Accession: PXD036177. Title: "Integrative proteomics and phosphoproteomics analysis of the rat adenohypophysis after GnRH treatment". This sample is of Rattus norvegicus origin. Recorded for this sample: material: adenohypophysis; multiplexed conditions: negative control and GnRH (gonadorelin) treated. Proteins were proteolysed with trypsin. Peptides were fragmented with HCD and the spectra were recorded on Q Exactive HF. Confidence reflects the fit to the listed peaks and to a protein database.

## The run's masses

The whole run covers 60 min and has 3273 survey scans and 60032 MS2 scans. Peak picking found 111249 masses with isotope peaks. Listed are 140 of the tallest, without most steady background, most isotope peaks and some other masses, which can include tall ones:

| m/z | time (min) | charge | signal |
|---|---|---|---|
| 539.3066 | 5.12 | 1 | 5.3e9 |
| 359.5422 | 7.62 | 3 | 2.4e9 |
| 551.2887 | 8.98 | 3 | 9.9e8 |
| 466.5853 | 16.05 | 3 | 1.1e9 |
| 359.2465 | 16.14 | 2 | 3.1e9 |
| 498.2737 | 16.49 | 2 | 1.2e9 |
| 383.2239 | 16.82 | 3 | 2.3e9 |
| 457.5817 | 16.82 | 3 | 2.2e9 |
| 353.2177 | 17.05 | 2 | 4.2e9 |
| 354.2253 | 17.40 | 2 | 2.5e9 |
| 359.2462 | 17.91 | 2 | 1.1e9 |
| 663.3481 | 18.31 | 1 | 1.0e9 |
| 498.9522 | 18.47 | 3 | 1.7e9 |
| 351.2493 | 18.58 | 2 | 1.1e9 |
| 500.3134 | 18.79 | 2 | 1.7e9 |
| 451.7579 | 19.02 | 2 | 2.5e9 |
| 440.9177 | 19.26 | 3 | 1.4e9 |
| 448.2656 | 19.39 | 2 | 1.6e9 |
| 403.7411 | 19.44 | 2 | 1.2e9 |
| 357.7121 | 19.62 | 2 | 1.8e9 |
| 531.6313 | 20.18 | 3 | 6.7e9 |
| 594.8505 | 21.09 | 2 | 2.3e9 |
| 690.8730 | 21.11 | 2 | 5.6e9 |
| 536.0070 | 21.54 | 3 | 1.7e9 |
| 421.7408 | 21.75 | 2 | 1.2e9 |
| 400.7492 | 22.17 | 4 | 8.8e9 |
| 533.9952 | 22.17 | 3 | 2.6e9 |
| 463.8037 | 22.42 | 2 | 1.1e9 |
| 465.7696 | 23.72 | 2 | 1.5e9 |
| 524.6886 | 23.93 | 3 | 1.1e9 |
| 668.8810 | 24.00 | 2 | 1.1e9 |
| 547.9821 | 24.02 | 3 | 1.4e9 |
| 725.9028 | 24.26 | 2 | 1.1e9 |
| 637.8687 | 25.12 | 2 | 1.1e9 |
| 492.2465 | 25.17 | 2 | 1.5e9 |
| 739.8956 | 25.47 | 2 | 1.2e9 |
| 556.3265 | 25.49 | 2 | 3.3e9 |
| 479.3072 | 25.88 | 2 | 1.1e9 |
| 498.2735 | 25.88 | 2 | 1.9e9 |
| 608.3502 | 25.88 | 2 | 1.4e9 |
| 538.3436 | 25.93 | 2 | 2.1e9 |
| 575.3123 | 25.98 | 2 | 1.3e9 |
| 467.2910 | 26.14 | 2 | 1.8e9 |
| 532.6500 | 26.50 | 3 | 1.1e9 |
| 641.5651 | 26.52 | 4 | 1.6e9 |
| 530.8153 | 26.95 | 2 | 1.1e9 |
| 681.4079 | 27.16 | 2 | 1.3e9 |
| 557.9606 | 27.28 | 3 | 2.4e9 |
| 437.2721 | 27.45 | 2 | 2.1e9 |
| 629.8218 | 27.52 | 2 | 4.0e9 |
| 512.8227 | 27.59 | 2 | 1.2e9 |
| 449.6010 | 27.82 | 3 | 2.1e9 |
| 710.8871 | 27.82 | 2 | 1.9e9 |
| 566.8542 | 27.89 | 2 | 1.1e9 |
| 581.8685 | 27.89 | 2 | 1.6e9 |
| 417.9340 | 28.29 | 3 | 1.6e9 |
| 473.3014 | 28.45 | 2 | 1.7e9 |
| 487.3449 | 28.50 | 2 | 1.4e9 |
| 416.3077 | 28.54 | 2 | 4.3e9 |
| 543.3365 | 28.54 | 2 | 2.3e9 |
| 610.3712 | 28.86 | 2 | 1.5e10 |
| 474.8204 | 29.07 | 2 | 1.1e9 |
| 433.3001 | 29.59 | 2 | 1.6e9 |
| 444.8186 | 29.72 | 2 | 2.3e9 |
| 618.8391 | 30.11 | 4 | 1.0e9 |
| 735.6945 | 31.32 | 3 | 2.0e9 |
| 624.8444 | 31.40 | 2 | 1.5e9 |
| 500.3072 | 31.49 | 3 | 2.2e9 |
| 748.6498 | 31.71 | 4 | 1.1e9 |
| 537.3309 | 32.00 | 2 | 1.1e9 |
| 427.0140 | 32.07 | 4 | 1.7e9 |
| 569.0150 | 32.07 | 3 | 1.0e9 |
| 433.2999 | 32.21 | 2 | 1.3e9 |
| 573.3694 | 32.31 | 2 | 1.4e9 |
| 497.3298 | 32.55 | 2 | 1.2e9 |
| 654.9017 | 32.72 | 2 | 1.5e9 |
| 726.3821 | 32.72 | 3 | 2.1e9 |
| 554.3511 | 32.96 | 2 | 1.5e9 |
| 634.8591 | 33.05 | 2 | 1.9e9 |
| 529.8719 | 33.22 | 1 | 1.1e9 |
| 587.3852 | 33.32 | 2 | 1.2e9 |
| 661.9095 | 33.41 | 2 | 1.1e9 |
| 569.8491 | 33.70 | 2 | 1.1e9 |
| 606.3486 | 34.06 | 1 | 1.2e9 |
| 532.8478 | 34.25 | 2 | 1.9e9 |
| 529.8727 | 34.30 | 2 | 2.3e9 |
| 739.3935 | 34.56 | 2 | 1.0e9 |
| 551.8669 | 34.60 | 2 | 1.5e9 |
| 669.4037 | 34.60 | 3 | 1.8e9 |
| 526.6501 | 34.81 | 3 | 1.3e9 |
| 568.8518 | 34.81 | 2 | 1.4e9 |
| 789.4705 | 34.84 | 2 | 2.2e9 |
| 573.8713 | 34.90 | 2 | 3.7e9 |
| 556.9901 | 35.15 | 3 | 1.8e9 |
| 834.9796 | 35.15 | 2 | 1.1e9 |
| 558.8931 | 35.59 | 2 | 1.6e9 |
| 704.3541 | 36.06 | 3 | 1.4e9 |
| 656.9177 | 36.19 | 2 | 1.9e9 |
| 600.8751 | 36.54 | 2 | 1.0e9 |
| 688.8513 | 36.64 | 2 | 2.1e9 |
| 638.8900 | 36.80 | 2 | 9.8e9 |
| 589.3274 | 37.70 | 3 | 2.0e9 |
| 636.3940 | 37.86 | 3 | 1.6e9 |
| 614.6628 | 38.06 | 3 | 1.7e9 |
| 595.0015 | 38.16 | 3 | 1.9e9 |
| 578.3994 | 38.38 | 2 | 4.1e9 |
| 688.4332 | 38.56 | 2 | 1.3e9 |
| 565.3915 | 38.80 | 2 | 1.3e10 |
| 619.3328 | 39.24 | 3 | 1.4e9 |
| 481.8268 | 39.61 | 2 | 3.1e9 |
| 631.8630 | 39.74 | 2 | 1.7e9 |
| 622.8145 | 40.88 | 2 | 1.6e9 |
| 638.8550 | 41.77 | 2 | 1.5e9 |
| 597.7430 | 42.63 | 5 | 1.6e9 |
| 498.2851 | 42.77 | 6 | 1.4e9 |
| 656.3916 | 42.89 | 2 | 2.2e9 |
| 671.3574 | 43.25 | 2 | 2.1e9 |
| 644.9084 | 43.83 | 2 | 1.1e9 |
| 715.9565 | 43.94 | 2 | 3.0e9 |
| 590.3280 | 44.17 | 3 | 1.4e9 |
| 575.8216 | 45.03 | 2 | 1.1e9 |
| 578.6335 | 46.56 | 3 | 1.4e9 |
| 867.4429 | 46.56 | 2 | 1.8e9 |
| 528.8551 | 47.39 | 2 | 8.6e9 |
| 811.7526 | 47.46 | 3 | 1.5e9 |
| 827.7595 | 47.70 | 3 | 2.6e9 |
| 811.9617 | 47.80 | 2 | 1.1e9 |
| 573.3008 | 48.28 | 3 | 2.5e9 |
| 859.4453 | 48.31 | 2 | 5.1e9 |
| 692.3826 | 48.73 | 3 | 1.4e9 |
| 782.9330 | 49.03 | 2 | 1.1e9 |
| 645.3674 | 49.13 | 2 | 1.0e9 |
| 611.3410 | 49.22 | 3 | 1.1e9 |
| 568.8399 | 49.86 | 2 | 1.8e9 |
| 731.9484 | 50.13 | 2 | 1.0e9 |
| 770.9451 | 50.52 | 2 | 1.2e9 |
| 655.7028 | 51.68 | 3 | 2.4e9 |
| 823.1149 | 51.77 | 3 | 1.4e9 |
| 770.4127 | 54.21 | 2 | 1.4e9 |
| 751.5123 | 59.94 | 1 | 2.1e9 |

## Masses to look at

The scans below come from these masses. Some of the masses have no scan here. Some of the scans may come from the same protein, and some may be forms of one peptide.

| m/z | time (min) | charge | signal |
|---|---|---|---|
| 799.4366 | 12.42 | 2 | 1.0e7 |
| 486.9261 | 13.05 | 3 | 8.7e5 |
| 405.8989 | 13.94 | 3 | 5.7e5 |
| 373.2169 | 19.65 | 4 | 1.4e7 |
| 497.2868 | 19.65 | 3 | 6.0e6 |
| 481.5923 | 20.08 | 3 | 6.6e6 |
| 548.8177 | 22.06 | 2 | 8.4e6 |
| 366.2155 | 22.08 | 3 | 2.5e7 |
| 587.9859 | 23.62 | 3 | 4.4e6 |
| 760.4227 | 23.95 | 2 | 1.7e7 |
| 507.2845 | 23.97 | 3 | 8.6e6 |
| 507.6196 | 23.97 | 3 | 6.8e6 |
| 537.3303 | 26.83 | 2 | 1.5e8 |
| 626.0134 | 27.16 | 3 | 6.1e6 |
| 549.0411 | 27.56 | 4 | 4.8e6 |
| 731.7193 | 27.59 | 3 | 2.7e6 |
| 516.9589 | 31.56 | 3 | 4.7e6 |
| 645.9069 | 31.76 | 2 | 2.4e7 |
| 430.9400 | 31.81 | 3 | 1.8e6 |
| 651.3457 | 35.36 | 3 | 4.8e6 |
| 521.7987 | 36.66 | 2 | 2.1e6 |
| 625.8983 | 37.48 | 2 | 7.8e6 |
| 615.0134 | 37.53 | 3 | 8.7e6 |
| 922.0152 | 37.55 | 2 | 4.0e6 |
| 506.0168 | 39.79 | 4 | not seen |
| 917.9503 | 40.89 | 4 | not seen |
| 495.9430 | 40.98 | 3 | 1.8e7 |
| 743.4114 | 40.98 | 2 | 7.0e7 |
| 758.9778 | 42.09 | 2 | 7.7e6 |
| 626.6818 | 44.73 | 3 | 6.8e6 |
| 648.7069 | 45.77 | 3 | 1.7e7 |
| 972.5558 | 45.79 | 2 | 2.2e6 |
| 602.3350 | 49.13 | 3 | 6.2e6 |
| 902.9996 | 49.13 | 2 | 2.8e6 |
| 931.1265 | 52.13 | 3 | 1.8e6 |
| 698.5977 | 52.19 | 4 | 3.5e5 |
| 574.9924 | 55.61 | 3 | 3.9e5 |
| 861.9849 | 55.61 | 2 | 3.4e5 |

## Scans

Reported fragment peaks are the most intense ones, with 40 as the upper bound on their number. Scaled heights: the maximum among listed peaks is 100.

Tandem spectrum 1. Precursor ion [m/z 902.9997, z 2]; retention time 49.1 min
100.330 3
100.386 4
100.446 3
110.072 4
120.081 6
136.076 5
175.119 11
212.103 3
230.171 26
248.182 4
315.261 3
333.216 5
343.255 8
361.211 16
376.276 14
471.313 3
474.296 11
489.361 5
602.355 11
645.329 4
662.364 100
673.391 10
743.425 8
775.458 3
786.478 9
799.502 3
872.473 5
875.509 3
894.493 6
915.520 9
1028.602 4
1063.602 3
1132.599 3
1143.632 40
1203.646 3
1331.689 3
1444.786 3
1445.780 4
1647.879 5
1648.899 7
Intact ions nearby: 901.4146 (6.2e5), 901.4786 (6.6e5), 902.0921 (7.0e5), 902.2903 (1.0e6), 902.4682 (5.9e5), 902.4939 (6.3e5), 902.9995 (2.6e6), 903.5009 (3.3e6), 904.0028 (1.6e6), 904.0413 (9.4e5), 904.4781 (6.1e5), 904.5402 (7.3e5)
Ions assigned:
y1	175.119
y5	662.364
y9	1132.599
y10	1203.646
y11	1331.689
y12	1444.786
b1	361.211
b2	474.296
b3	602.355
b4	673.391
b5	786.478
b6	915.520
b7	1028.602
b8	1143.632
a1	333.216
int. PN	212.103
imm Y	136.076
tag ion	230.171
y12 isotope	1445.780
Hits:
  [TMT6plex]-MIQALELDPNLYR (0.99)
Protein: Myosin heavy chain 14 (Myh14, A0A8I6A9A3)

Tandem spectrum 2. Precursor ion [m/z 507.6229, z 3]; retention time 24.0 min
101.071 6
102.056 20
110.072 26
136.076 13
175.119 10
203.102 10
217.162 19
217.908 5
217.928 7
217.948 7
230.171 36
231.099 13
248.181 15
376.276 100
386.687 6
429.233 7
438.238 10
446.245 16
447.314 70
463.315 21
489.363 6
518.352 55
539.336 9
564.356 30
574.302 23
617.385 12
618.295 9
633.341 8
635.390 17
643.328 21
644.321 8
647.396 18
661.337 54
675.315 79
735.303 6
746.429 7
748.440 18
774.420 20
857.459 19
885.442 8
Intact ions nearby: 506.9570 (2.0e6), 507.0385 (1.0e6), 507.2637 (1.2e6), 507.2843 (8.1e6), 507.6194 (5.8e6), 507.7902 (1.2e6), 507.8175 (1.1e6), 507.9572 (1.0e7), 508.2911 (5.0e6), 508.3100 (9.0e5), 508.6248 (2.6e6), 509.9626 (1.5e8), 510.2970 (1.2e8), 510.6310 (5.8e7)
Ions assigned:
y1	376.276
y3	564.356
y4	635.390
b4	618.295
b5	675.315
y4-H2O	617.385
imm E	102.056
tag ion	230.171
Hits:
  [TMT6plex]-EGSDGPLATSK[TMT6plex] isolated at M+1 (0.90)
Protein: Signal recognition particle receptor subunit alpha (Srpra, Q3KRC3)

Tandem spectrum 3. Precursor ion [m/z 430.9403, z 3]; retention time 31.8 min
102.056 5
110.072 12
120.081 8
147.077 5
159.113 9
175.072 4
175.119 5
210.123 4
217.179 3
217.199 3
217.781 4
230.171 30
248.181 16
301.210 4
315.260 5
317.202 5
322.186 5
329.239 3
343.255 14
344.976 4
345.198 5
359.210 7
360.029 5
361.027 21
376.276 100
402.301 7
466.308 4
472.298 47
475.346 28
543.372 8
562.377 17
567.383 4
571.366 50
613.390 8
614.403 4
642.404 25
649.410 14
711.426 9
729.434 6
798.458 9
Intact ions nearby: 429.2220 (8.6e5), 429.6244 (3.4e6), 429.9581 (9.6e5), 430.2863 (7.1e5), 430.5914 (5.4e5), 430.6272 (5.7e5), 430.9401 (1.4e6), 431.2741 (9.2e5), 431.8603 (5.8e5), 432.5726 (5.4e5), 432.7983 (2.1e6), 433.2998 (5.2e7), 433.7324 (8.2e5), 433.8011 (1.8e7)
Ions assigned:
y1	376.276
y2	475.346
y3	562.377
y4	649.410
b1	343.255
b2	472.298
b3	571.366
b4	642.404
b5	729.434
b5-H2O	711.426
b6-H2O	798.458
a1	315.260
a3	543.372
int. SS-CO	147.077
int. SS	175.072
imm E	102.056
tag ion	230.171
Hits:
  [TMT6plex]-IEVASSVK[TMT6plex] (0.99)
Protein: Sarcoplasmic/endoplasmic reticulum calcium ATPase 2 (Atp2a2, P11507)

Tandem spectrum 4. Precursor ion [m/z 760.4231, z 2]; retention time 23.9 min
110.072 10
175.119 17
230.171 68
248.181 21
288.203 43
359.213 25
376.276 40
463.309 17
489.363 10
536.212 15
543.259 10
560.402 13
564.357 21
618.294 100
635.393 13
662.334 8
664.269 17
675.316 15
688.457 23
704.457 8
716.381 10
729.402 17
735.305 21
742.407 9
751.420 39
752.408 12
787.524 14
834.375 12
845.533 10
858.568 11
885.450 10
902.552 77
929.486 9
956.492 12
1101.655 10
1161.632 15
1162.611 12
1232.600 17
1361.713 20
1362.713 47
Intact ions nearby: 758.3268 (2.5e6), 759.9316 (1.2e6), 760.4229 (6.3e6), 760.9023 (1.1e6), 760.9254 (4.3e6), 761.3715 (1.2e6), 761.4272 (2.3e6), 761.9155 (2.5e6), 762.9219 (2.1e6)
Ions assigned:
y1	376.276
y2	463.309
y3	564.357
y4	635.393
y6	845.533
y7	902.552
y10	1161.632
b1	359.213
b4	618.294
b5	675.316
b7	885.450
b8	956.492
precursor-H2O^2	751.420
tag ion	230.171
Hits:
  [TMT6plex]-EGSDGPLATSK[TMT6plex] (0.99)
Protein: Signal recognition particle receptor subunit alpha (Srpra, Q3KRC3)

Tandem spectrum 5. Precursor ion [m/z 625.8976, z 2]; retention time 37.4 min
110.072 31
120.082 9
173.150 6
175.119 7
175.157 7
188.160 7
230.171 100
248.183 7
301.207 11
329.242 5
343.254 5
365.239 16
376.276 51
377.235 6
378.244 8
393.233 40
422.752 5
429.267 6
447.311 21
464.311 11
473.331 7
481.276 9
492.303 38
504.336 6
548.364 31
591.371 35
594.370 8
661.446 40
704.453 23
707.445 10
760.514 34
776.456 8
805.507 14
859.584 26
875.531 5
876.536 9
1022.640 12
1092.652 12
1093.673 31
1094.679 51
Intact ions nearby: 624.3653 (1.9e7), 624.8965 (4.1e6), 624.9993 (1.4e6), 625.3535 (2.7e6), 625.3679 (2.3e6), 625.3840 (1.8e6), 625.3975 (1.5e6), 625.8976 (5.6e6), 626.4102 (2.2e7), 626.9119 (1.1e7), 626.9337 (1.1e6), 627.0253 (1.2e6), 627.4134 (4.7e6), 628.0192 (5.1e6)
Ions assigned:
y1	376.276
b1	301.207
b2	429.267
b5	776.456
b6	875.531
y5-NH3	805.507
imm F	120.082
tag ion	230.171
Hits:
  [TMT6plex]-AQSLFVK[TMT6plex] (0.90)
Protein: Dedicator of cytokinesis 11 (Dock11, A0A0G2JV16)
Likely also present: [TMT6plex]-YVVLTAK[TMT6plex] (2+), giving y2 447.311, b2 492.303, y3 548.364, b3 591.371, y4 661.446, b4 704.453, y5 760.514, y6 859.584, b6 876.536

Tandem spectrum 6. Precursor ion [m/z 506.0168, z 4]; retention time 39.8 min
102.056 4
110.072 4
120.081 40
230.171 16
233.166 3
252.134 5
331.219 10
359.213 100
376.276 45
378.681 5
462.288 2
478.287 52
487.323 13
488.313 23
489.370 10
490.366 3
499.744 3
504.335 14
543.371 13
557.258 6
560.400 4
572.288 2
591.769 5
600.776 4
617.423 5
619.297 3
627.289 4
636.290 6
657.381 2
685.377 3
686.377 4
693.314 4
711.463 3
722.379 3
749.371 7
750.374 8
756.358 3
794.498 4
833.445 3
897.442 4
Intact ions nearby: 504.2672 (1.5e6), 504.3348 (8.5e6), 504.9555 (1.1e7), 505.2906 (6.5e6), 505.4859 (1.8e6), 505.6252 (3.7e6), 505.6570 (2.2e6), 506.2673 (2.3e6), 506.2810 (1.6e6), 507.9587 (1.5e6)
Ions assigned:
y1	376.276
b1	359.213
b3	619.297
b4	756.358
b4^2	378.681
b6^2	499.744
b7^2	557.258
b8^2	600.776
b9^2	636.290
b10^2	693.314
b8-H2O^2	591.769
b9-H2O^2	627.289
a1	331.219
imm E	102.056
imm H	110.072
imm F	120.081
tag ion	230.171
Hits:
  [TMT6plex]-EEMHLEDSANFIK[TMT6plex] (0.99)
Protein: Sarcoplasmic/endoplasmic reticulum calcium ATPase 2 (Atp2a2, P11507)

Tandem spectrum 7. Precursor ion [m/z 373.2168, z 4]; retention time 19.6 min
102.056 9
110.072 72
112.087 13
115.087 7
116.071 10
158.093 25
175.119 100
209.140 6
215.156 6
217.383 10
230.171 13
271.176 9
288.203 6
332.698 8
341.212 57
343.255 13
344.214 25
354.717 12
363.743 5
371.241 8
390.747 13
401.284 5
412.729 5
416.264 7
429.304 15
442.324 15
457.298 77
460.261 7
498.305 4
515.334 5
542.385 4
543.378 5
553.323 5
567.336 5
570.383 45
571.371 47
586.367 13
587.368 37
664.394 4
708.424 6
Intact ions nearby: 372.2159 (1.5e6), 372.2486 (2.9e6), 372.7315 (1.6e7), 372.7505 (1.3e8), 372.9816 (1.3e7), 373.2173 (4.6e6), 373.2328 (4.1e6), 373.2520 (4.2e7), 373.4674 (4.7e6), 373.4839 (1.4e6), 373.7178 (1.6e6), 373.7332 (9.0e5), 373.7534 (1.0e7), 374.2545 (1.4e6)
Ions assigned:
y1	175.119
y2	288.203
y3	416.264
y4	553.323
b2	460.261
b5^2	412.729
y1-NH3	158.093
y2-NH3	271.176
imm E	102.056
imm H	110.072
imm R-NH3	112.087
tag ion	230.171
Hits:
  [TMT6plex]-TEHINIHQLR (0.99)
Protein: Hematopoietic lineage cell-specific protein (Hcls1, Q68FX4)

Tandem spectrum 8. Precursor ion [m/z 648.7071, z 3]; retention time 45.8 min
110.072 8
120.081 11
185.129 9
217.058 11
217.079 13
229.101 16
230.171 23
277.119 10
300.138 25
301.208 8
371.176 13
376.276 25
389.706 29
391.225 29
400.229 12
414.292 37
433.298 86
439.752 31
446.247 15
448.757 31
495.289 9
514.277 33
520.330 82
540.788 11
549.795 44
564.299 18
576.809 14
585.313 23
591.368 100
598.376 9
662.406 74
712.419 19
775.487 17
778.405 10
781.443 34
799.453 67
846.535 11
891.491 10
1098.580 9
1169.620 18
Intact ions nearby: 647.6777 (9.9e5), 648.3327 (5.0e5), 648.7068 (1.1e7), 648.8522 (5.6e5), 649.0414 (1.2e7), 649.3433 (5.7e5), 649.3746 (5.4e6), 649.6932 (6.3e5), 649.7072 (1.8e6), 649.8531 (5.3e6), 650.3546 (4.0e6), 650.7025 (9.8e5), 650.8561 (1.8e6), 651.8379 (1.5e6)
Ions assigned:
y1	376.276
y2	433.298
y3	520.330
y4	591.368
y5	662.406
y6	775.487
b1	301.208
b2	414.292
b4	598.376
b5	712.419
b6	799.453
b9	1098.580
b10	1169.620
b6-H2O	781.443
int. AL	185.129
int. PM	229.101
int. PMA	300.138
int. PMAA	371.176
tag ion	230.171
Hits:
  [TMT6plex]-ALPSNSPMAALAASGK[TMT6plex] (0.99)
Protein: Vesicle-associated membrane protein-associated protein B (Vapb, Q9Z269)

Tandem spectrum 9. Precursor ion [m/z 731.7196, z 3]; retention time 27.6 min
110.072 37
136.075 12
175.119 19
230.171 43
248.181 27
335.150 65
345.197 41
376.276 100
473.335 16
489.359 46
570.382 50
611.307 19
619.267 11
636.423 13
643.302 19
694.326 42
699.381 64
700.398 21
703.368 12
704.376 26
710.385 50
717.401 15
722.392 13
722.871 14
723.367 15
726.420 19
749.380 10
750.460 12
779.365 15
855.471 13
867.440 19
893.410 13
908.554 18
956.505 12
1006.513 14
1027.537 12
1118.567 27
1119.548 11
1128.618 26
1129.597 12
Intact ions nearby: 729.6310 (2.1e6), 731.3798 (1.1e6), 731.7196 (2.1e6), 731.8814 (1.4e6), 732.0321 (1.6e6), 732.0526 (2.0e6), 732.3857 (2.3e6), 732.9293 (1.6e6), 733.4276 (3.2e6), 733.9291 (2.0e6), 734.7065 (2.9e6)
Against scan 6, this peptide measures about 172.10 Da heavier. The peaks in common include that scan's y1. Moved by the same mass, divided by the ion's charge: scan 6's b7^2 to 643.302 (b8^2 here), b10^2 to 779.365 (b11^2 here).
Ions assigned:
y1	376.276
y2	489.359
y3	636.423
y4	750.460
y6	908.554
b8^2	643.302
b11^2	779.365
precursor-CH4SO^3	710.385
imm H	110.072
tag ion	230.171
Hits:
  [TMT6plex]-REEM[Oxidation]HLEDSANFIK[TMT6plex] (0.90)
Protein: Sarcoplasmic/endoplasmic reticulum calcium ATPase 2 (Atp2a2, P11507)

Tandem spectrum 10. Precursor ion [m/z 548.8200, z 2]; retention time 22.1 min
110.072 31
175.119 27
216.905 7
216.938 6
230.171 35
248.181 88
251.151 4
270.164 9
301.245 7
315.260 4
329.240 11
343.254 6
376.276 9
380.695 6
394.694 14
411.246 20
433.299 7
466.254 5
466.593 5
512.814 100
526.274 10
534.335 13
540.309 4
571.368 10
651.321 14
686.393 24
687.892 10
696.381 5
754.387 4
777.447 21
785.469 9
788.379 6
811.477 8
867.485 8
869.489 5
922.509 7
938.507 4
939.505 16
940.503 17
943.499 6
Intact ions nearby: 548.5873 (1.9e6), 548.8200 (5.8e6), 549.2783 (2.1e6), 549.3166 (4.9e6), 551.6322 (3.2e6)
Ions assigned:
y1	175.119
y3	411.246
y4	526.274
y6	754.387
b1	343.254
b3	571.368
b4	686.393
b5	785.469
b6	922.509
a1	315.260
precursor-NH3^2	540.309
imm H	110.072
tag ion	230.171
Hits:
  [TMT6plex]-LIDDVHR (0.99)
Protein: Signal recognition particle receptor subunit alpha (Srpra, Q3KRC3)

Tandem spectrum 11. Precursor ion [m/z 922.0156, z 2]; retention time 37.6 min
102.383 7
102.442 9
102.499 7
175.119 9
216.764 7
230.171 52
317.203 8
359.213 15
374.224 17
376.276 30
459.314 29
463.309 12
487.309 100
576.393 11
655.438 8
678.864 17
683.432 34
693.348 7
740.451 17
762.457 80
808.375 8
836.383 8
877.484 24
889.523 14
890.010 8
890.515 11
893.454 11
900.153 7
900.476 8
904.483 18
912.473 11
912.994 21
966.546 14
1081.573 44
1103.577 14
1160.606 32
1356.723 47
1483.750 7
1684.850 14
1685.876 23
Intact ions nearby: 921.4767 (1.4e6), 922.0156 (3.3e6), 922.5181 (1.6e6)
Ions assigned:
y1	376.276
y2	463.309
y3	576.393
y5	762.457
y6	877.484
y8	1103.577
y9	1160.606
y11	1356.723
y11^2	678.864
b1	317.203
b2	374.224
b3	487.309
b5	683.432
b6	740.451
b8	966.546
b9	1081.573
a3	459.314
a5	655.438
tag ion	230.171
Hits:
  [TMT6plex]-SGLPVGPEN[Deamidated]GELSK[TMT6plex] (0.99)
Protein: Signal recognition particle receptor subunit alpha (Srpra, Q3KRC3)

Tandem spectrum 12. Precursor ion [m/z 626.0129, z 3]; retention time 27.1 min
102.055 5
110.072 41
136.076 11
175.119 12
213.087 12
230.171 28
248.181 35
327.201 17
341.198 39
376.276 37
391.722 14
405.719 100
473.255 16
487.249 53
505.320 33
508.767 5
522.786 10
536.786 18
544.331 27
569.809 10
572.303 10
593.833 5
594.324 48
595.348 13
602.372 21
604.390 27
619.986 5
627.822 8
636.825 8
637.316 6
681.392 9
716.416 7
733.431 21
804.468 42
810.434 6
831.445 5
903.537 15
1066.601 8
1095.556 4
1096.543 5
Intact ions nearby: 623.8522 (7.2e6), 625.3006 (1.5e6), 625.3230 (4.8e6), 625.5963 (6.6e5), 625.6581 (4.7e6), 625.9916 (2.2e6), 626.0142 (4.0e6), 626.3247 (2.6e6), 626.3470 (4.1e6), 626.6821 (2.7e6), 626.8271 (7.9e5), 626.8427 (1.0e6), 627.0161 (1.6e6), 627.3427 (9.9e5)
Ions assigned:
y1	376.276
y2	505.320
y3	604.390
y4	733.431
y5	804.468
y6	903.537
y7	1066.601
b4	544.331
b5	681.392
b5^2	341.198
b6	810.434
b6^2	405.719
b7^2	487.249
b8^2	536.786
b9^2	572.303
b10^2	636.825
b10-H2O^2	627.822
imm E	102.055
imm H	110.072
imm Y	136.076
tag ion	230.171
Hits:
  [TMT6plex]-SAVGHEYVAEVEK[TMT6plex] (0.99)
Protein: Hematopoietic lineage cell-specific protein (Hcls1, Q68FX4)

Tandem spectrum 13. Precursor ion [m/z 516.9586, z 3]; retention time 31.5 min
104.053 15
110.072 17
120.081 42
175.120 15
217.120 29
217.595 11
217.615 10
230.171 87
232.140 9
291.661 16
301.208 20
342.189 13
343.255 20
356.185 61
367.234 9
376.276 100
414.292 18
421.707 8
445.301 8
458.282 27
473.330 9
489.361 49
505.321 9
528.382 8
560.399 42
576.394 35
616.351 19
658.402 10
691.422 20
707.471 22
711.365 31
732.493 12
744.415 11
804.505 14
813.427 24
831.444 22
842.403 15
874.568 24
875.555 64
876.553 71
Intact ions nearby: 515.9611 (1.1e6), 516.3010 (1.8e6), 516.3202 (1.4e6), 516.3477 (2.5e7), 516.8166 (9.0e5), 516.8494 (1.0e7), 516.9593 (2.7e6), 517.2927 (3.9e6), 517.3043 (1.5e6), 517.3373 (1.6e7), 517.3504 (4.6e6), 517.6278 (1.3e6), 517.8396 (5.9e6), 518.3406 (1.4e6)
Ions assigned:
y1	376.276
y2	489.361
y3	560.399
y4	707.471
b1	367.234
b3^2	291.661
b4	711.365
b4^2	356.185
b5	842.403
b5^2	421.707
imm M	104.053
imm H	110.072
imm F	120.081
tag ion	230.171
Hits:
  [TMT6plex]-HTNEMFAIK[TMT6plex] (0.99)
Protein: Serine/threonine-protein kinase N2 (Pkn2, O08874)

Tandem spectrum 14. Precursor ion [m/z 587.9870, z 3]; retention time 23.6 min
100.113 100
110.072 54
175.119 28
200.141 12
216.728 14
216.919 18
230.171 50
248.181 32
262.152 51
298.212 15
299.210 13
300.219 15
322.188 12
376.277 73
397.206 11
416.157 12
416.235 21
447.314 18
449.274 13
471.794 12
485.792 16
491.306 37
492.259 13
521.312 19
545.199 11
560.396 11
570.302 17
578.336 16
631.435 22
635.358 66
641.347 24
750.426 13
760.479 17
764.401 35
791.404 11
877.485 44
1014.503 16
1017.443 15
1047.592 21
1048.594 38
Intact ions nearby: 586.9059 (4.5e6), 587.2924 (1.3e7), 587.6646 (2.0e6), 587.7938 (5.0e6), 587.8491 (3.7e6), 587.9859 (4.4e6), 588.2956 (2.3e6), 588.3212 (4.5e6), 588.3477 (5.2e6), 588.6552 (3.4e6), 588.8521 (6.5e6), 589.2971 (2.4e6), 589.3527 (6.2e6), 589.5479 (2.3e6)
Ions assigned:
y1	376.277
y2	491.306
y3	578.336
y4	635.358
b2	416.235
b5	641.347
b9	1014.503
tag ion	230.171
Hits:
  [TMT6plex]-ADPGASTANIGSDK[TMT6plex] (0.99)
Protein: Coiled-coil domain-containing protein 43 (Ccdc43, Q5BK07)

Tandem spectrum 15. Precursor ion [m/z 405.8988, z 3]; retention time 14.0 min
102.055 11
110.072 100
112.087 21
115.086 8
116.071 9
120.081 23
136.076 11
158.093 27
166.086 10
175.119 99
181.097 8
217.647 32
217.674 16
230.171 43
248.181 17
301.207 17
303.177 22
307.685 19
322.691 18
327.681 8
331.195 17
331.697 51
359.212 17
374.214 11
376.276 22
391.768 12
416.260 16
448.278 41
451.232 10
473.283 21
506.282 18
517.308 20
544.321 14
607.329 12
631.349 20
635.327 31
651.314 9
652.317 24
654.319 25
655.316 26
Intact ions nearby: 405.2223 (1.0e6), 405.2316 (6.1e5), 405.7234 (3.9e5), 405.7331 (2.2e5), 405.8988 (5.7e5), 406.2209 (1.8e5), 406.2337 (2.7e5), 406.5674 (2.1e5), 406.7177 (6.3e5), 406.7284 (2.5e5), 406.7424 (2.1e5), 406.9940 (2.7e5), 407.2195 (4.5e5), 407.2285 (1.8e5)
Ions assigned:
y1	175.119
y2	303.177
y3	374.214
y4	473.283
y5	544.321
y6	631.349
b1	301.207
b2	448.278
y1-NH3	158.093
b4-H2O^2	327.681
imm H	110.072
imm R-NH3	112.087
imm F	120.081
tag ion	230.171
Hits:
  [TMT6plex]-AFHSAVAQR (0.99)
Protein: Similar to RIKEN cDNA 1600013K19 (Predicted), isoform CRA_a (Exoc3l4, A6KBQ8)

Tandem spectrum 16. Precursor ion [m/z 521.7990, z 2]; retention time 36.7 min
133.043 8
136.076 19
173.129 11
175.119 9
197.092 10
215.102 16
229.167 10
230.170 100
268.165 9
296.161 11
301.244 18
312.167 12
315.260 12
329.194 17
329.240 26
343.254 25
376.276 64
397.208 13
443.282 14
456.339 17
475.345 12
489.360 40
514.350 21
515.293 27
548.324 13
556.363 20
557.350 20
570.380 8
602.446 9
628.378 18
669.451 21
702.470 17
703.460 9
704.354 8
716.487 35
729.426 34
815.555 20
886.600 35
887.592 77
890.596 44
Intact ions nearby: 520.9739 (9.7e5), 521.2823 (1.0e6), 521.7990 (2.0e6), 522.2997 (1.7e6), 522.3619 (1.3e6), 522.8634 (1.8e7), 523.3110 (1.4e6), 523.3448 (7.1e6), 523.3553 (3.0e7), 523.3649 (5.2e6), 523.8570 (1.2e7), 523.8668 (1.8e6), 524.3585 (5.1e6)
Ions assigned:
y1	175.119
y3	329.194
y5	515.293
y6	628.378
y7	729.426
b2	215.102
y3-NH3	312.167
b2-H2O	197.092
b3-H2O	296.161
b4-H2O	397.208
Hits:
  [Acetyl]-ATVTLSVPGR (0.99)
Protein: Myosin heavy chain 14 (Myh14, A0A8I6A9A3)

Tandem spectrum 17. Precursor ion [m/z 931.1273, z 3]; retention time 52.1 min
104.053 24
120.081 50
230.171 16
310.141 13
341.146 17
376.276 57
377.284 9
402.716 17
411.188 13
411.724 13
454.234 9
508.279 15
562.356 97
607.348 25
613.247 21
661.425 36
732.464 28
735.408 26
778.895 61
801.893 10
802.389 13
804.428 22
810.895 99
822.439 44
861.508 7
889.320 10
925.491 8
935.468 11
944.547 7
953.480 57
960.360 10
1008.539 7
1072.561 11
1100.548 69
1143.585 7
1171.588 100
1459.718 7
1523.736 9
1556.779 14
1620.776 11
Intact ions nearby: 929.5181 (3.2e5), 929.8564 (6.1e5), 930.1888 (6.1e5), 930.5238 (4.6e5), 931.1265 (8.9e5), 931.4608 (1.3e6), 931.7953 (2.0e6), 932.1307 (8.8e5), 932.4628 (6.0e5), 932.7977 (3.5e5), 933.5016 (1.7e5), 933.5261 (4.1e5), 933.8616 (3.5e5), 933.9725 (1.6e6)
Ions assigned:
y1	376.276
y2	562.356
y3	661.425
y4	732.464
y5	861.508
y6	1008.539
y11	1523.736
y12	1620.776
y12^2	810.895
b2	508.279
b3	607.348
b4	735.408
b5	822.439
b6	953.480
b7	1100.548
b8	1171.588
y6-CH4SO	944.547
y12-CH4SO	1556.779
y12-CH4SO^2	778.895
y12-H2O^2	801.893
b5-H2O	804.428
b6-H2O	935.468
a6	925.491
a7	1072.561
a8	1143.585
int. PPD	310.141
int. PPDT	411.188
int. PPDTSD	613.247
imm M	104.053
imm F	120.081
tag ion	230.171
y12-H2O^2 isotope	802.389
Hits:
  [TMT6plex]-FMVQSMFAPPDTSDM[Oxidation]EAVWK[TMT6plex] (0.99)
Protein: Vesicle-associated membrane protein-associated protein B (Vapb, Q9Z269)

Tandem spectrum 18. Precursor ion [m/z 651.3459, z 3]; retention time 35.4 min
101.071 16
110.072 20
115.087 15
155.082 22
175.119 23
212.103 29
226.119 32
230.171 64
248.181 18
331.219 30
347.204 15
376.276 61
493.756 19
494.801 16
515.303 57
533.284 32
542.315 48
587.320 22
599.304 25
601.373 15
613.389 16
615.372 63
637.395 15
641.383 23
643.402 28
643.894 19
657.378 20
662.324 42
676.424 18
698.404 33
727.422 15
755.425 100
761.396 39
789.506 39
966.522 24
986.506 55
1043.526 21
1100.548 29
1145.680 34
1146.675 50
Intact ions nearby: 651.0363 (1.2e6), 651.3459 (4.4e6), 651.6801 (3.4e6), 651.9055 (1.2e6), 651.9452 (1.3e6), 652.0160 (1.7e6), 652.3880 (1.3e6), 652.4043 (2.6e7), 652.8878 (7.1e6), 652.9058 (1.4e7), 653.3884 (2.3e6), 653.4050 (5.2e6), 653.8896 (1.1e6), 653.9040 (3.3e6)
Ions assigned:
y1	175.119
y3	347.204
y4	533.284
y5	662.324
y6	761.396
y8	986.506
y8^2	493.756
y9	1043.526
y10	1100.548
y11^2	599.304
b1	331.219
b3	542.315
b4	641.383
b5	698.404
b6	755.425
b9	966.522
a4	613.389
int. GP	155.082
int. PN	212.103
int. PQ	226.119
imm Q	101.071
tag ion	230.171
Hits:
  [TMT6plex]-TPNVGGPGGPQVEWTAR (0.99)
Protein: Myosin heavy chain 14 (Myh14, A0A8I6A9A3)

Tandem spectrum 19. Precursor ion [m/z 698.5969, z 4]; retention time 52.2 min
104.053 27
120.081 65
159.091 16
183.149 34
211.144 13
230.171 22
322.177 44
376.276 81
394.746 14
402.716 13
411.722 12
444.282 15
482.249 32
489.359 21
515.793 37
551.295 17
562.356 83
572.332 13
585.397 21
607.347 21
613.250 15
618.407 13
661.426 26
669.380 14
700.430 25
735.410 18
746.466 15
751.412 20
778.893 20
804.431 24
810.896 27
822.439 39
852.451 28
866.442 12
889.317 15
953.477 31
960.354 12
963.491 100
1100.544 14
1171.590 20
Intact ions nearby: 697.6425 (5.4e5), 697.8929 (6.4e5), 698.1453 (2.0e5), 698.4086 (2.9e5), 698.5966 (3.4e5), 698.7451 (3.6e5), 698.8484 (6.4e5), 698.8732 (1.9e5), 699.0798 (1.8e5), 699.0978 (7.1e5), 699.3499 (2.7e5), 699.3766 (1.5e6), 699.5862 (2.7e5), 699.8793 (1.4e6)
Same neutral mass as scan 17, in a different charge state and at about the same time. The peaks in common include that scan's b5, b6, b7, b8, y1, y2, y3 and y12^2.
Ions assigned:
y1	376.276
y2	562.356
y3	661.426
y12^2	810.896
b3	607.347
b4	735.410
b5	822.439
b6	953.477
b7	1100.544
b8	1171.590
y12-CH4SO^2	778.893
b5-H2O	804.431
int. PPDTSD	613.250
imm M	104.053
imm F	120.081
imm W	159.091
tag ion	230.171
Hits:
  [TMT6plex]-FMVQSMFAPPDTSDM[Oxidation]EAVWK[TMT6plex] (0.90)
Protein: Vesicle-associated membrane protein-associated protein B (Vapb, Q9Z269)

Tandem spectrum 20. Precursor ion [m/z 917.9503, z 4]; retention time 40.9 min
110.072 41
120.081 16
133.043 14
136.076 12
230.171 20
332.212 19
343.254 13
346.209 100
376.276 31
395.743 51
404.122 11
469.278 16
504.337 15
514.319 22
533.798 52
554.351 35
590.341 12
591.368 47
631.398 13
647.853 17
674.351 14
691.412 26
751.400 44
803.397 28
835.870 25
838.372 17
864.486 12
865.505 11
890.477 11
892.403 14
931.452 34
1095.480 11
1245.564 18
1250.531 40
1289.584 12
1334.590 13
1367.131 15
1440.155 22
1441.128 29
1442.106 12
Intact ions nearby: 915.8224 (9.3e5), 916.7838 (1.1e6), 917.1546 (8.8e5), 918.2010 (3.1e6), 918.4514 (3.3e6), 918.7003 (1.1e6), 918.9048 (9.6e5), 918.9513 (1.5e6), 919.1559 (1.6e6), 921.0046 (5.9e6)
Ions assigned:
y1	376.276
y2	504.337
y3	591.368
y4	751.400
y5	864.486
y17^2	1245.564
y20^2	1440.155
b1	343.254
b3	554.351
b4	691.412
b4^2	346.209
b5^2	395.743
b6^2	469.278
b7^2	533.798
b8^2	590.341
b9^2	647.853
imm H	110.072
imm F	120.081
imm C(cam)	133.043
tag ion	230.171
Hits:
  [TMT6plex]-IPNHVFEIDEDC[Carbamidomethyl]EK[TMT6plex]DEDSSSLC[Carbamidomethyl]SQK[TMT6plex] (0.99)
Protein: Dedicator of cytokinesis 11 (Dock11, A0A0G2JV16)
Likely also present: [TMT6plex]-GLNC[Carbamidomethyl]EQC[Carbamidomethyl]QDFYQDLPWHPAEDGHTHAC[Carbamidomethyl]R (4+), giving b3 514.319, b4 674.351, b5 803.397, y7 838.372, b6 931.452, y11 1250.531

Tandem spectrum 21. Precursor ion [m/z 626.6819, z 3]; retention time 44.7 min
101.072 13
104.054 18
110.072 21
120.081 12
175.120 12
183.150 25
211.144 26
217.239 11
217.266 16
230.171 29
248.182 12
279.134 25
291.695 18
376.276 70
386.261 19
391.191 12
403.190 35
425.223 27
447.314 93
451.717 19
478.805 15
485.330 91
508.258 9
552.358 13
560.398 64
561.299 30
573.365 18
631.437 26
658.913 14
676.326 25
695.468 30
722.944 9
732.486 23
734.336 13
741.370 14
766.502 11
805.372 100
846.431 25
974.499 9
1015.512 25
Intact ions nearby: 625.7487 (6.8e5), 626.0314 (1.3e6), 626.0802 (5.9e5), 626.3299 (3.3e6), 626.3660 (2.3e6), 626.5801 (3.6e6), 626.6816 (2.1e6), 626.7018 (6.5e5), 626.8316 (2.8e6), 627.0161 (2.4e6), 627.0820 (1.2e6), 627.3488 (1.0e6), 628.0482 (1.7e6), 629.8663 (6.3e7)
Ions assigned:
y1	376.276
y2	447.314
y3	560.398
y4	631.437
y5	732.486
b4	734.336
b5	805.372
b7	1015.512
b5-CH4SO	741.370
int. PL-CO	183.150
int. PL	211.144
imm Q	101.072
imm M	104.054
tag ion	230.171
Hits:
  [TMT6plex]-M[Oxidation]QDNAPLMTALAK[TMT6plex] (0.99)
Protein: Signal recognition particle receptor subunit alpha (Srpra, Q3KRC3)

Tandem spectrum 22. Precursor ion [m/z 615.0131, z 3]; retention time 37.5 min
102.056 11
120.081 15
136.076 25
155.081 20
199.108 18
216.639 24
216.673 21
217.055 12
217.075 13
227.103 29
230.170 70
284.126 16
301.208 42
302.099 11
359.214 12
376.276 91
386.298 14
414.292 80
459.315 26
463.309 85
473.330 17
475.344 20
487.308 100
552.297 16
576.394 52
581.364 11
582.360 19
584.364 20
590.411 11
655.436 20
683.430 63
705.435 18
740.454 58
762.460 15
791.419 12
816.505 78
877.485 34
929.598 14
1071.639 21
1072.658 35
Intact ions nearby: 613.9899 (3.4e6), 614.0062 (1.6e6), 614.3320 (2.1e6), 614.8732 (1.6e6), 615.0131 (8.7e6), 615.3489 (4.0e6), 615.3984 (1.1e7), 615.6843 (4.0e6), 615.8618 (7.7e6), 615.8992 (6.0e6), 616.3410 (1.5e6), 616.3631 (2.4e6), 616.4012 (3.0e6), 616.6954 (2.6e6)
The same neutral mass as scan 11, at another charge and at about the same time. Shared peaks include scan 11's b3, b5, b6, y1, y2, y3, y5 and y6.
Ions assigned:
y1	376.276
y2	463.309
y3	576.394
y4	705.435
y5	762.460
y6	877.485
y8^2	552.297
b3	487.308
b4	584.364
b5	683.430
b6	740.454
a3	459.315
a5	655.436
int. GP	155.081
int. PE-CO	199.108
int. PE	227.103
int. GPE	284.126
int. EN[Deamidated]G	302.099
imm E	102.056
tag ion	230.170
Hits:
  [TMT6plex]-SGLPVGPEN[Deamidated]GELSK[TMT6plex] (0.99)
Protein: Signal recognition particle receptor subunit alpha (Srpra, Q3KRC3)

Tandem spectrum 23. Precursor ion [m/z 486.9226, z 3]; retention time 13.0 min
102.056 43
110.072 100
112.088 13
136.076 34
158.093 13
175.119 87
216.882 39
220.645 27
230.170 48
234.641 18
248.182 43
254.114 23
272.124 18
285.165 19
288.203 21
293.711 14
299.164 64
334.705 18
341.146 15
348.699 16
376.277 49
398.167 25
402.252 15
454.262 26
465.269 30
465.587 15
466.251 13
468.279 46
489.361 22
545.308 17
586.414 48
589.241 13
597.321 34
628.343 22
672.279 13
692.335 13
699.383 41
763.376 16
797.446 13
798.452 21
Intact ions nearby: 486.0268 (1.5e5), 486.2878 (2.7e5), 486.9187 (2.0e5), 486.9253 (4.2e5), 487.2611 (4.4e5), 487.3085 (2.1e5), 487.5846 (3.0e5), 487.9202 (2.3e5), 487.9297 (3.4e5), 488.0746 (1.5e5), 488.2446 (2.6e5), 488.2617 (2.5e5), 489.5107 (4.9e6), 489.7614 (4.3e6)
Ions assigned:
y1	175.119
y2	288.203
y4	545.308
y5	692.335
y6	763.376
b2	468.279
b2^2	234.641
b3	597.321
b3^2	299.164
b4^2	348.699
y1-NH3	158.093
y5-CH4SO	628.343
y6-CH4SO	699.383
y7-CH4SO	798.452
imm E	102.056
imm H	110.072
imm R-NH3	112.088
tag ion	230.170
Hits:
  [TMT6plex]-THEVAM[Oxidation]QELR (0.90)
Protein: Myosin heavy chain 14 (Myh14, A0A8I6A9A3)

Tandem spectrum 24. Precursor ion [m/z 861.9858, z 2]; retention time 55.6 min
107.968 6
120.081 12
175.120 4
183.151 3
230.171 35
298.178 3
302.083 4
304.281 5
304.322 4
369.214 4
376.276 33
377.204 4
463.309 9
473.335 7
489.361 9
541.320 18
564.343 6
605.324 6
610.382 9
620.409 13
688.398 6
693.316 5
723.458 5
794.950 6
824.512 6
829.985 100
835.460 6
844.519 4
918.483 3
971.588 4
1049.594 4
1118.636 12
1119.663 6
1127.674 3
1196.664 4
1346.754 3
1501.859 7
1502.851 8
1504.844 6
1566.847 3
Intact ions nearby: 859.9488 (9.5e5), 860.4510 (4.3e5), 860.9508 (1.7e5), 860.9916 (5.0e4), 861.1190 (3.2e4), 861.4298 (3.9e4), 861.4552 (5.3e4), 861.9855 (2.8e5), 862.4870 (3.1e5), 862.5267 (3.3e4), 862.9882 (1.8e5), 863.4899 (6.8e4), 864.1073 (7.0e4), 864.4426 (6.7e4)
Ions assigned:
y1	376.276
y2	463.309
y3	610.382
y4	723.458
y5	824.512
y6	971.588
y7	1118.636
y9	1346.754
b1	377.204
b3	605.324
b3-CH4SO	541.320
b5-CH4SO	835.460
b7-CH4SO	1049.594
b8-CH4SO	1196.664
precursor-CH4SO^2	829.985
imm F	120.081
tag ion	230.171
Hits:
  [TMT6plex]-M[Oxidation]LDFFTIFSK[TMT6plex] (0.99)
Protein: Signal recognition particle receptor subunit alpha (Srpra, Q3KRC3)

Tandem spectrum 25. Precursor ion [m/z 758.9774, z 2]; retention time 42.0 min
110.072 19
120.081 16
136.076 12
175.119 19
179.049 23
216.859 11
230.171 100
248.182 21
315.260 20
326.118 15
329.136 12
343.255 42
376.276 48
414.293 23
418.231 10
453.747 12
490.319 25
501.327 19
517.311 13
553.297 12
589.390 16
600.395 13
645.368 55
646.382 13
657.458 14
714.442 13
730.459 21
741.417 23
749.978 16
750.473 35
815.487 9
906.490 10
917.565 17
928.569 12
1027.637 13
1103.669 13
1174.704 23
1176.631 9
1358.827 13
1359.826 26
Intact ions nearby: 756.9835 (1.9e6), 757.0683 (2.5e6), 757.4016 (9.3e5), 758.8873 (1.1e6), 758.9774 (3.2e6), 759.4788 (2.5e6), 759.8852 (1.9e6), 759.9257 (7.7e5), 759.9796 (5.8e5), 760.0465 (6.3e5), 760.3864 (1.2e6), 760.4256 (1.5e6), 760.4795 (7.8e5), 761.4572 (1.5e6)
Ions assigned:
y1	376.276
y2	490.319
y3	589.390
y6	917.565
y8	1103.669
y9	1174.704
b1	343.255
b2	414.293
b3	501.327
b4	600.395
b5	714.442
b6	815.487
b7	928.569
b8	1027.637
a1	315.260
precursor-H2O^2	749.978
precursor-NH3^2	750.473
tag ion	230.171
Hits:
  [TMT6plex]-IASVNTLVNK[TMT6plex] (0.99)
Protein: Arfaptin-1 (Arfip1, Q9JHU5)

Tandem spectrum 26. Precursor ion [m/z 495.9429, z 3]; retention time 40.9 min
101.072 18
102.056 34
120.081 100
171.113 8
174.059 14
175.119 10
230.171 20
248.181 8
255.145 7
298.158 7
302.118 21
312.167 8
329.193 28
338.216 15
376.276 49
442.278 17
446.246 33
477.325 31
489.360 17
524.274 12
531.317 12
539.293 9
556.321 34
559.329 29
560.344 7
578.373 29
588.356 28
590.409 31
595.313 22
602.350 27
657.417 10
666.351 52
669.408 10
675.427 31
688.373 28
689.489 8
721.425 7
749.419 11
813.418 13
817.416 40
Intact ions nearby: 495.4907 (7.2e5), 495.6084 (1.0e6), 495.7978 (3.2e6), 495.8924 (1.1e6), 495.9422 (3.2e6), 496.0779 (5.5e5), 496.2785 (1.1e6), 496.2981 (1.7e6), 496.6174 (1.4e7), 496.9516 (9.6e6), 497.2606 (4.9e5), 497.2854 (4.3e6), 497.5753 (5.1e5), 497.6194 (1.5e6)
Ions assigned:
y1	175.119
y3	329.193
y4	442.278
y5	556.321
y6	669.408
b2	446.246
b3	559.329
b4	688.373
b5	817.416
y2-NH3	255.145
y3-NH3	312.167
y5-NH3	539.293
imm E	102.056
tag ion	230.171
Hits:
  [TMT6plex]-TDLEELNLGPR (0.99)
Protein: Arfaptin-1 (Arfip1, Q9JHU5)
Likely also present: [TMT6plex]-M[Oxidation]FAAFPTTK[TMT6plex] (3+), giving y1 376.276, y2 477.325, b2 524.274, y3 578.373, b3 595.313, b4 666.351, y4 675.427, b5 813.418

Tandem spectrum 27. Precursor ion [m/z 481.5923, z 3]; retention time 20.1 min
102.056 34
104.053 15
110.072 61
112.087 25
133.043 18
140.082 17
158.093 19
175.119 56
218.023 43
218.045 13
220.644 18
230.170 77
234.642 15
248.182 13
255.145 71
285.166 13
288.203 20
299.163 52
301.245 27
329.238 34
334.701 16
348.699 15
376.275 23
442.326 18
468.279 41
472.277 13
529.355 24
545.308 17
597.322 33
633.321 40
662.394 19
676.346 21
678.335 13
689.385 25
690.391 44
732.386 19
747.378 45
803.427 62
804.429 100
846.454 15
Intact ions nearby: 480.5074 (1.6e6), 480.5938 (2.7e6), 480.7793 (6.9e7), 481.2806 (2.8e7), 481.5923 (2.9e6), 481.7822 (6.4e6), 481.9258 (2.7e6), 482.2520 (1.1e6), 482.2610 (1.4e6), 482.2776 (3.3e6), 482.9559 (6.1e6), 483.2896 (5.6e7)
Against scan 23, the neutral mass is about 15.99 Da lighter. The peaks in common include that scan's b2, b2^2, b3, b3^2, b4^2, y1, y2 and y4. Moved by the same mass: scan 23's y5 to 676.346, y6 to 747.378.
Ions assigned:
y1	175.119
y2	288.203
y4	545.308
y5	676.346
y6	747.378
y7	846.454
b2	468.279
b2^2	234.642
b3	597.322
b3^2	299.163
b4^2	348.699
y1-NH3	158.093
imm E	102.056
imm M	104.053
imm H	110.072
imm R-NH3	112.087
tag ion	230.170
Hits:
  [TMT6plex]-THEVAMQELR (0.99)
Protein: Myosin heavy chain 14 (Myh14, A0A8I6A9A3)

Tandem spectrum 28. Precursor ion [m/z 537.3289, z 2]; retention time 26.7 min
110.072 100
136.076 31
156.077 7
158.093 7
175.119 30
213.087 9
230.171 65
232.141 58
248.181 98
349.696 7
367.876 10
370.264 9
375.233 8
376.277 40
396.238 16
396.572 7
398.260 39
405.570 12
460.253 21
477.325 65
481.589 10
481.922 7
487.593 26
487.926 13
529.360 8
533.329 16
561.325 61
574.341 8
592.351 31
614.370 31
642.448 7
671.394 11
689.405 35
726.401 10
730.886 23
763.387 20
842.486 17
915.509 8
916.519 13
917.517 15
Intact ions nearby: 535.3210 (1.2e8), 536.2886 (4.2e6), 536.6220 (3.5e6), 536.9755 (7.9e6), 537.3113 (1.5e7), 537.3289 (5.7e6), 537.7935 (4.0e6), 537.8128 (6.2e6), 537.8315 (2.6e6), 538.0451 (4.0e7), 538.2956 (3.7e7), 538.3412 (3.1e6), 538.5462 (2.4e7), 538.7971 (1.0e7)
Ions assigned:
y1	175.119
b3	529.360
b4	642.448
y1-NH3	158.093
b2-H2O	398.260
tag ion	230.171
Hits:
  [TMT6plex]-SVLLQER (0.90)
Protein: Signal recognition particle receptor subunit alpha (Srpra, Q3KRC3)

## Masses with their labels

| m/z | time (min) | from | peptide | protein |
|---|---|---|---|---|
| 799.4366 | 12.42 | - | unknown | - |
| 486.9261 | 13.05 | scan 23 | [TMT6plex]-THEVAM[Oxidation]QELR | Myh14 |
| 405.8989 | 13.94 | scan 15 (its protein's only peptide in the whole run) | [TMT6plex]-AFHSAVAQR | Exoc3l4 (rests on one peptide) |
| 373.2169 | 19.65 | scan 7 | [TMT6plex]-TEHINIHQLR | Hcls1 |
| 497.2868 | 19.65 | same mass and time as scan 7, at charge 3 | [TMT6plex]-TEHINIHQLR | Hcls1 |
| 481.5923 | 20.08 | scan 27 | [TMT6plex]-THEVAMQELR | Myh14 |
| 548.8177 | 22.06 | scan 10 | [TMT6plex]-LIDDVHR | Srpra |
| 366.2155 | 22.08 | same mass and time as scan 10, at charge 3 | [TMT6plex]-LIDDVHR | Srpra |
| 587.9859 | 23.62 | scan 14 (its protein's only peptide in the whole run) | [TMT6plex]-ADPGASTANIGSDK[TMT6plex] | Ccdc43 (rests on one peptide) |
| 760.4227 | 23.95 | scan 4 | [TMT6plex]-EGSDGPLATSK[TMT6plex] | Srpra |
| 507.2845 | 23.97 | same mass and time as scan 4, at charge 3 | [TMT6plex]-EGSDGPLATSK[TMT6plex] | Srpra |
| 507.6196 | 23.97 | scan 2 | [TMT6plex]-EGSDGPLATSK[TMT6plex] isolated at M+1 | Srpra |
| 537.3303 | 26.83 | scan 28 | [TMT6plex]-SVLLQER | Srpra |
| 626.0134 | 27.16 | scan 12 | [TMT6plex]-SAVGHEYVAEVEK[TMT6plex] | Hcls1 |
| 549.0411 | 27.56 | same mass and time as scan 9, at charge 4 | [TMT6plex]-REEM[Oxidation]HLEDSANFIK[TMT6plex] | Atp2a2 |
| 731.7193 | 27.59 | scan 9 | [TMT6plex]-REEM[Oxidation]HLEDSANFIK[TMT6plex] | Atp2a2 |
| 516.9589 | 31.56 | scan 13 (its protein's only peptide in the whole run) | [TMT6plex]-HTNEMFAIK[TMT6plex] | Pkn2 (rests on one peptide) |
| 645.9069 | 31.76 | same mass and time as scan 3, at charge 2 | [TMT6plex]-IEVASSVK[TMT6plex] | Atp2a2 |
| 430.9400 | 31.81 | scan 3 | [TMT6plex]-IEVASSVK[TMT6plex] | Atp2a2 |
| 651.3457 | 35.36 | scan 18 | [TMT6plex]-TPNVGGPGGPQVEWTAR | Myh14 |
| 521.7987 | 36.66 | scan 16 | [Acetyl]-ATVTLSVPGR | Myh14 |
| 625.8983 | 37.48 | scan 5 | [TMT6plex]-AQSLFVK[TMT6plex] | Dock11 |
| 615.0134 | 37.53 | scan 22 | [TMT6plex]-SGLPVGPEN[Deamidated]GELSK[TMT6plex] | Srpra |
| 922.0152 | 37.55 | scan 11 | [TMT6plex]-SGLPVGPEN[Deamidated]GELSK[TMT6plex] | Srpra |
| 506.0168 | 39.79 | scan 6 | [TMT6plex]-EEMHLEDSANFIK[TMT6plex] | Atp2a2 |
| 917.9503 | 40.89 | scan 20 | [TMT6plex]-IPNHVFEIDEDC[Carbamidomethyl]EK[TMT6plex]DEDSSSLC[Carbamidomethyl]SQK[TMT6plex] | Dock11 |
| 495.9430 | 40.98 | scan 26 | [TMT6plex]-TDLEELNLGPR | Arfip1 |
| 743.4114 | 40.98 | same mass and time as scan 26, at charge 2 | [TMT6plex]-TDLEELNLGPR | Arfip1 |
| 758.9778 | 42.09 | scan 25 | [TMT6plex]-IASVNTLVNK[TMT6plex] | Arfip1 |
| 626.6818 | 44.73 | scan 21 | [TMT6plex]-M[Oxidation]QDNAPLMTALAK[TMT6plex] | Srpra |
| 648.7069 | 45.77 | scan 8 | [TMT6plex]-ALPSNSPMAALAASGK[TMT6plex] | Vapb |
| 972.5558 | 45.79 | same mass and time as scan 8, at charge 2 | [TMT6plex]-ALPSNSPMAALAASGK[TMT6plex] | Vapb |
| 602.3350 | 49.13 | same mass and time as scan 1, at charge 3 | [TMT6plex]-MIQALELDPNLYR | Myh14 |
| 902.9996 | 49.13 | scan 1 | [TMT6plex]-MIQALELDPNLYR | Myh14 |
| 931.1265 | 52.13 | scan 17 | [TMT6plex]-FMVQSMFAPPDTSDM[Oxidation]EAVWK[TMT6plex] | Vapb |
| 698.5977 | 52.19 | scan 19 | [TMT6plex]-FMVQSMFAPPDTSDM[Oxidation]EAVWK[TMT6plex] | Vapb |
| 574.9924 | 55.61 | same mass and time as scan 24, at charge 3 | [TMT6plex]-M[Oxidation]LDFFTIFSK[TMT6plex] | Srpra |
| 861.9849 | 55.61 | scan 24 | [TMT6plex]-M[Oxidation]LDFFTIFSK[TMT6plex] | Srpra |

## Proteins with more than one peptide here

- Scans 1, 16, 18, 23 and 27: 4 peptides of Myosin heavy chain 14 (Myh14, A0A8I6A9A3). These scans cover residues 2-11, 33-49, 812-824 and 1251-1260 of its 2041 residues.
- Scans 2, 4, 10, 11, 21, 22, 24 and 28: 6 peptides of Signal recognition particle receptor subunit alpha (Srpra, Q3KRC3). These scans cover residues 1-10, 35-41, 82-88, 175-185, 192-205 and 523-535 of its 636 residues.
- Scans 3, 6 and 9: 3 peptides of Sarcoplasmic/endoplasmic reticulum calcium ATPase 2 (Atp2a2, P11507). These scans cover residues 572-585 and 604-611 of its 1043 residues.
- Scans 5 and 20: 2 peptides of Dedicator of cytokinesis 11 (Dock11, A0A0G2JV16). These scans cover residues 96-102 and 139-163 of its 2086 residues.
- Scans 7 and 12: 2 peptides of Hematopoietic lineage cell-specific protein (Hcls1, Q68FX4). These scans cover residues 49-58 and 97-109 of its 476 residues.
- Scans 8, 17 and 19: 2 peptides of Vesicle-associated membrane protein-associated protein B (Vapb, Q9Z269). These scans cover residues 88-107 and 201-216 of its 243 residues.
- Scans 25 and 26: 2 peptides of Arfaptin-1 (Arfip1, Q9JHU5). These scans cover residues 232-241 and 265-275 of its 366 residues.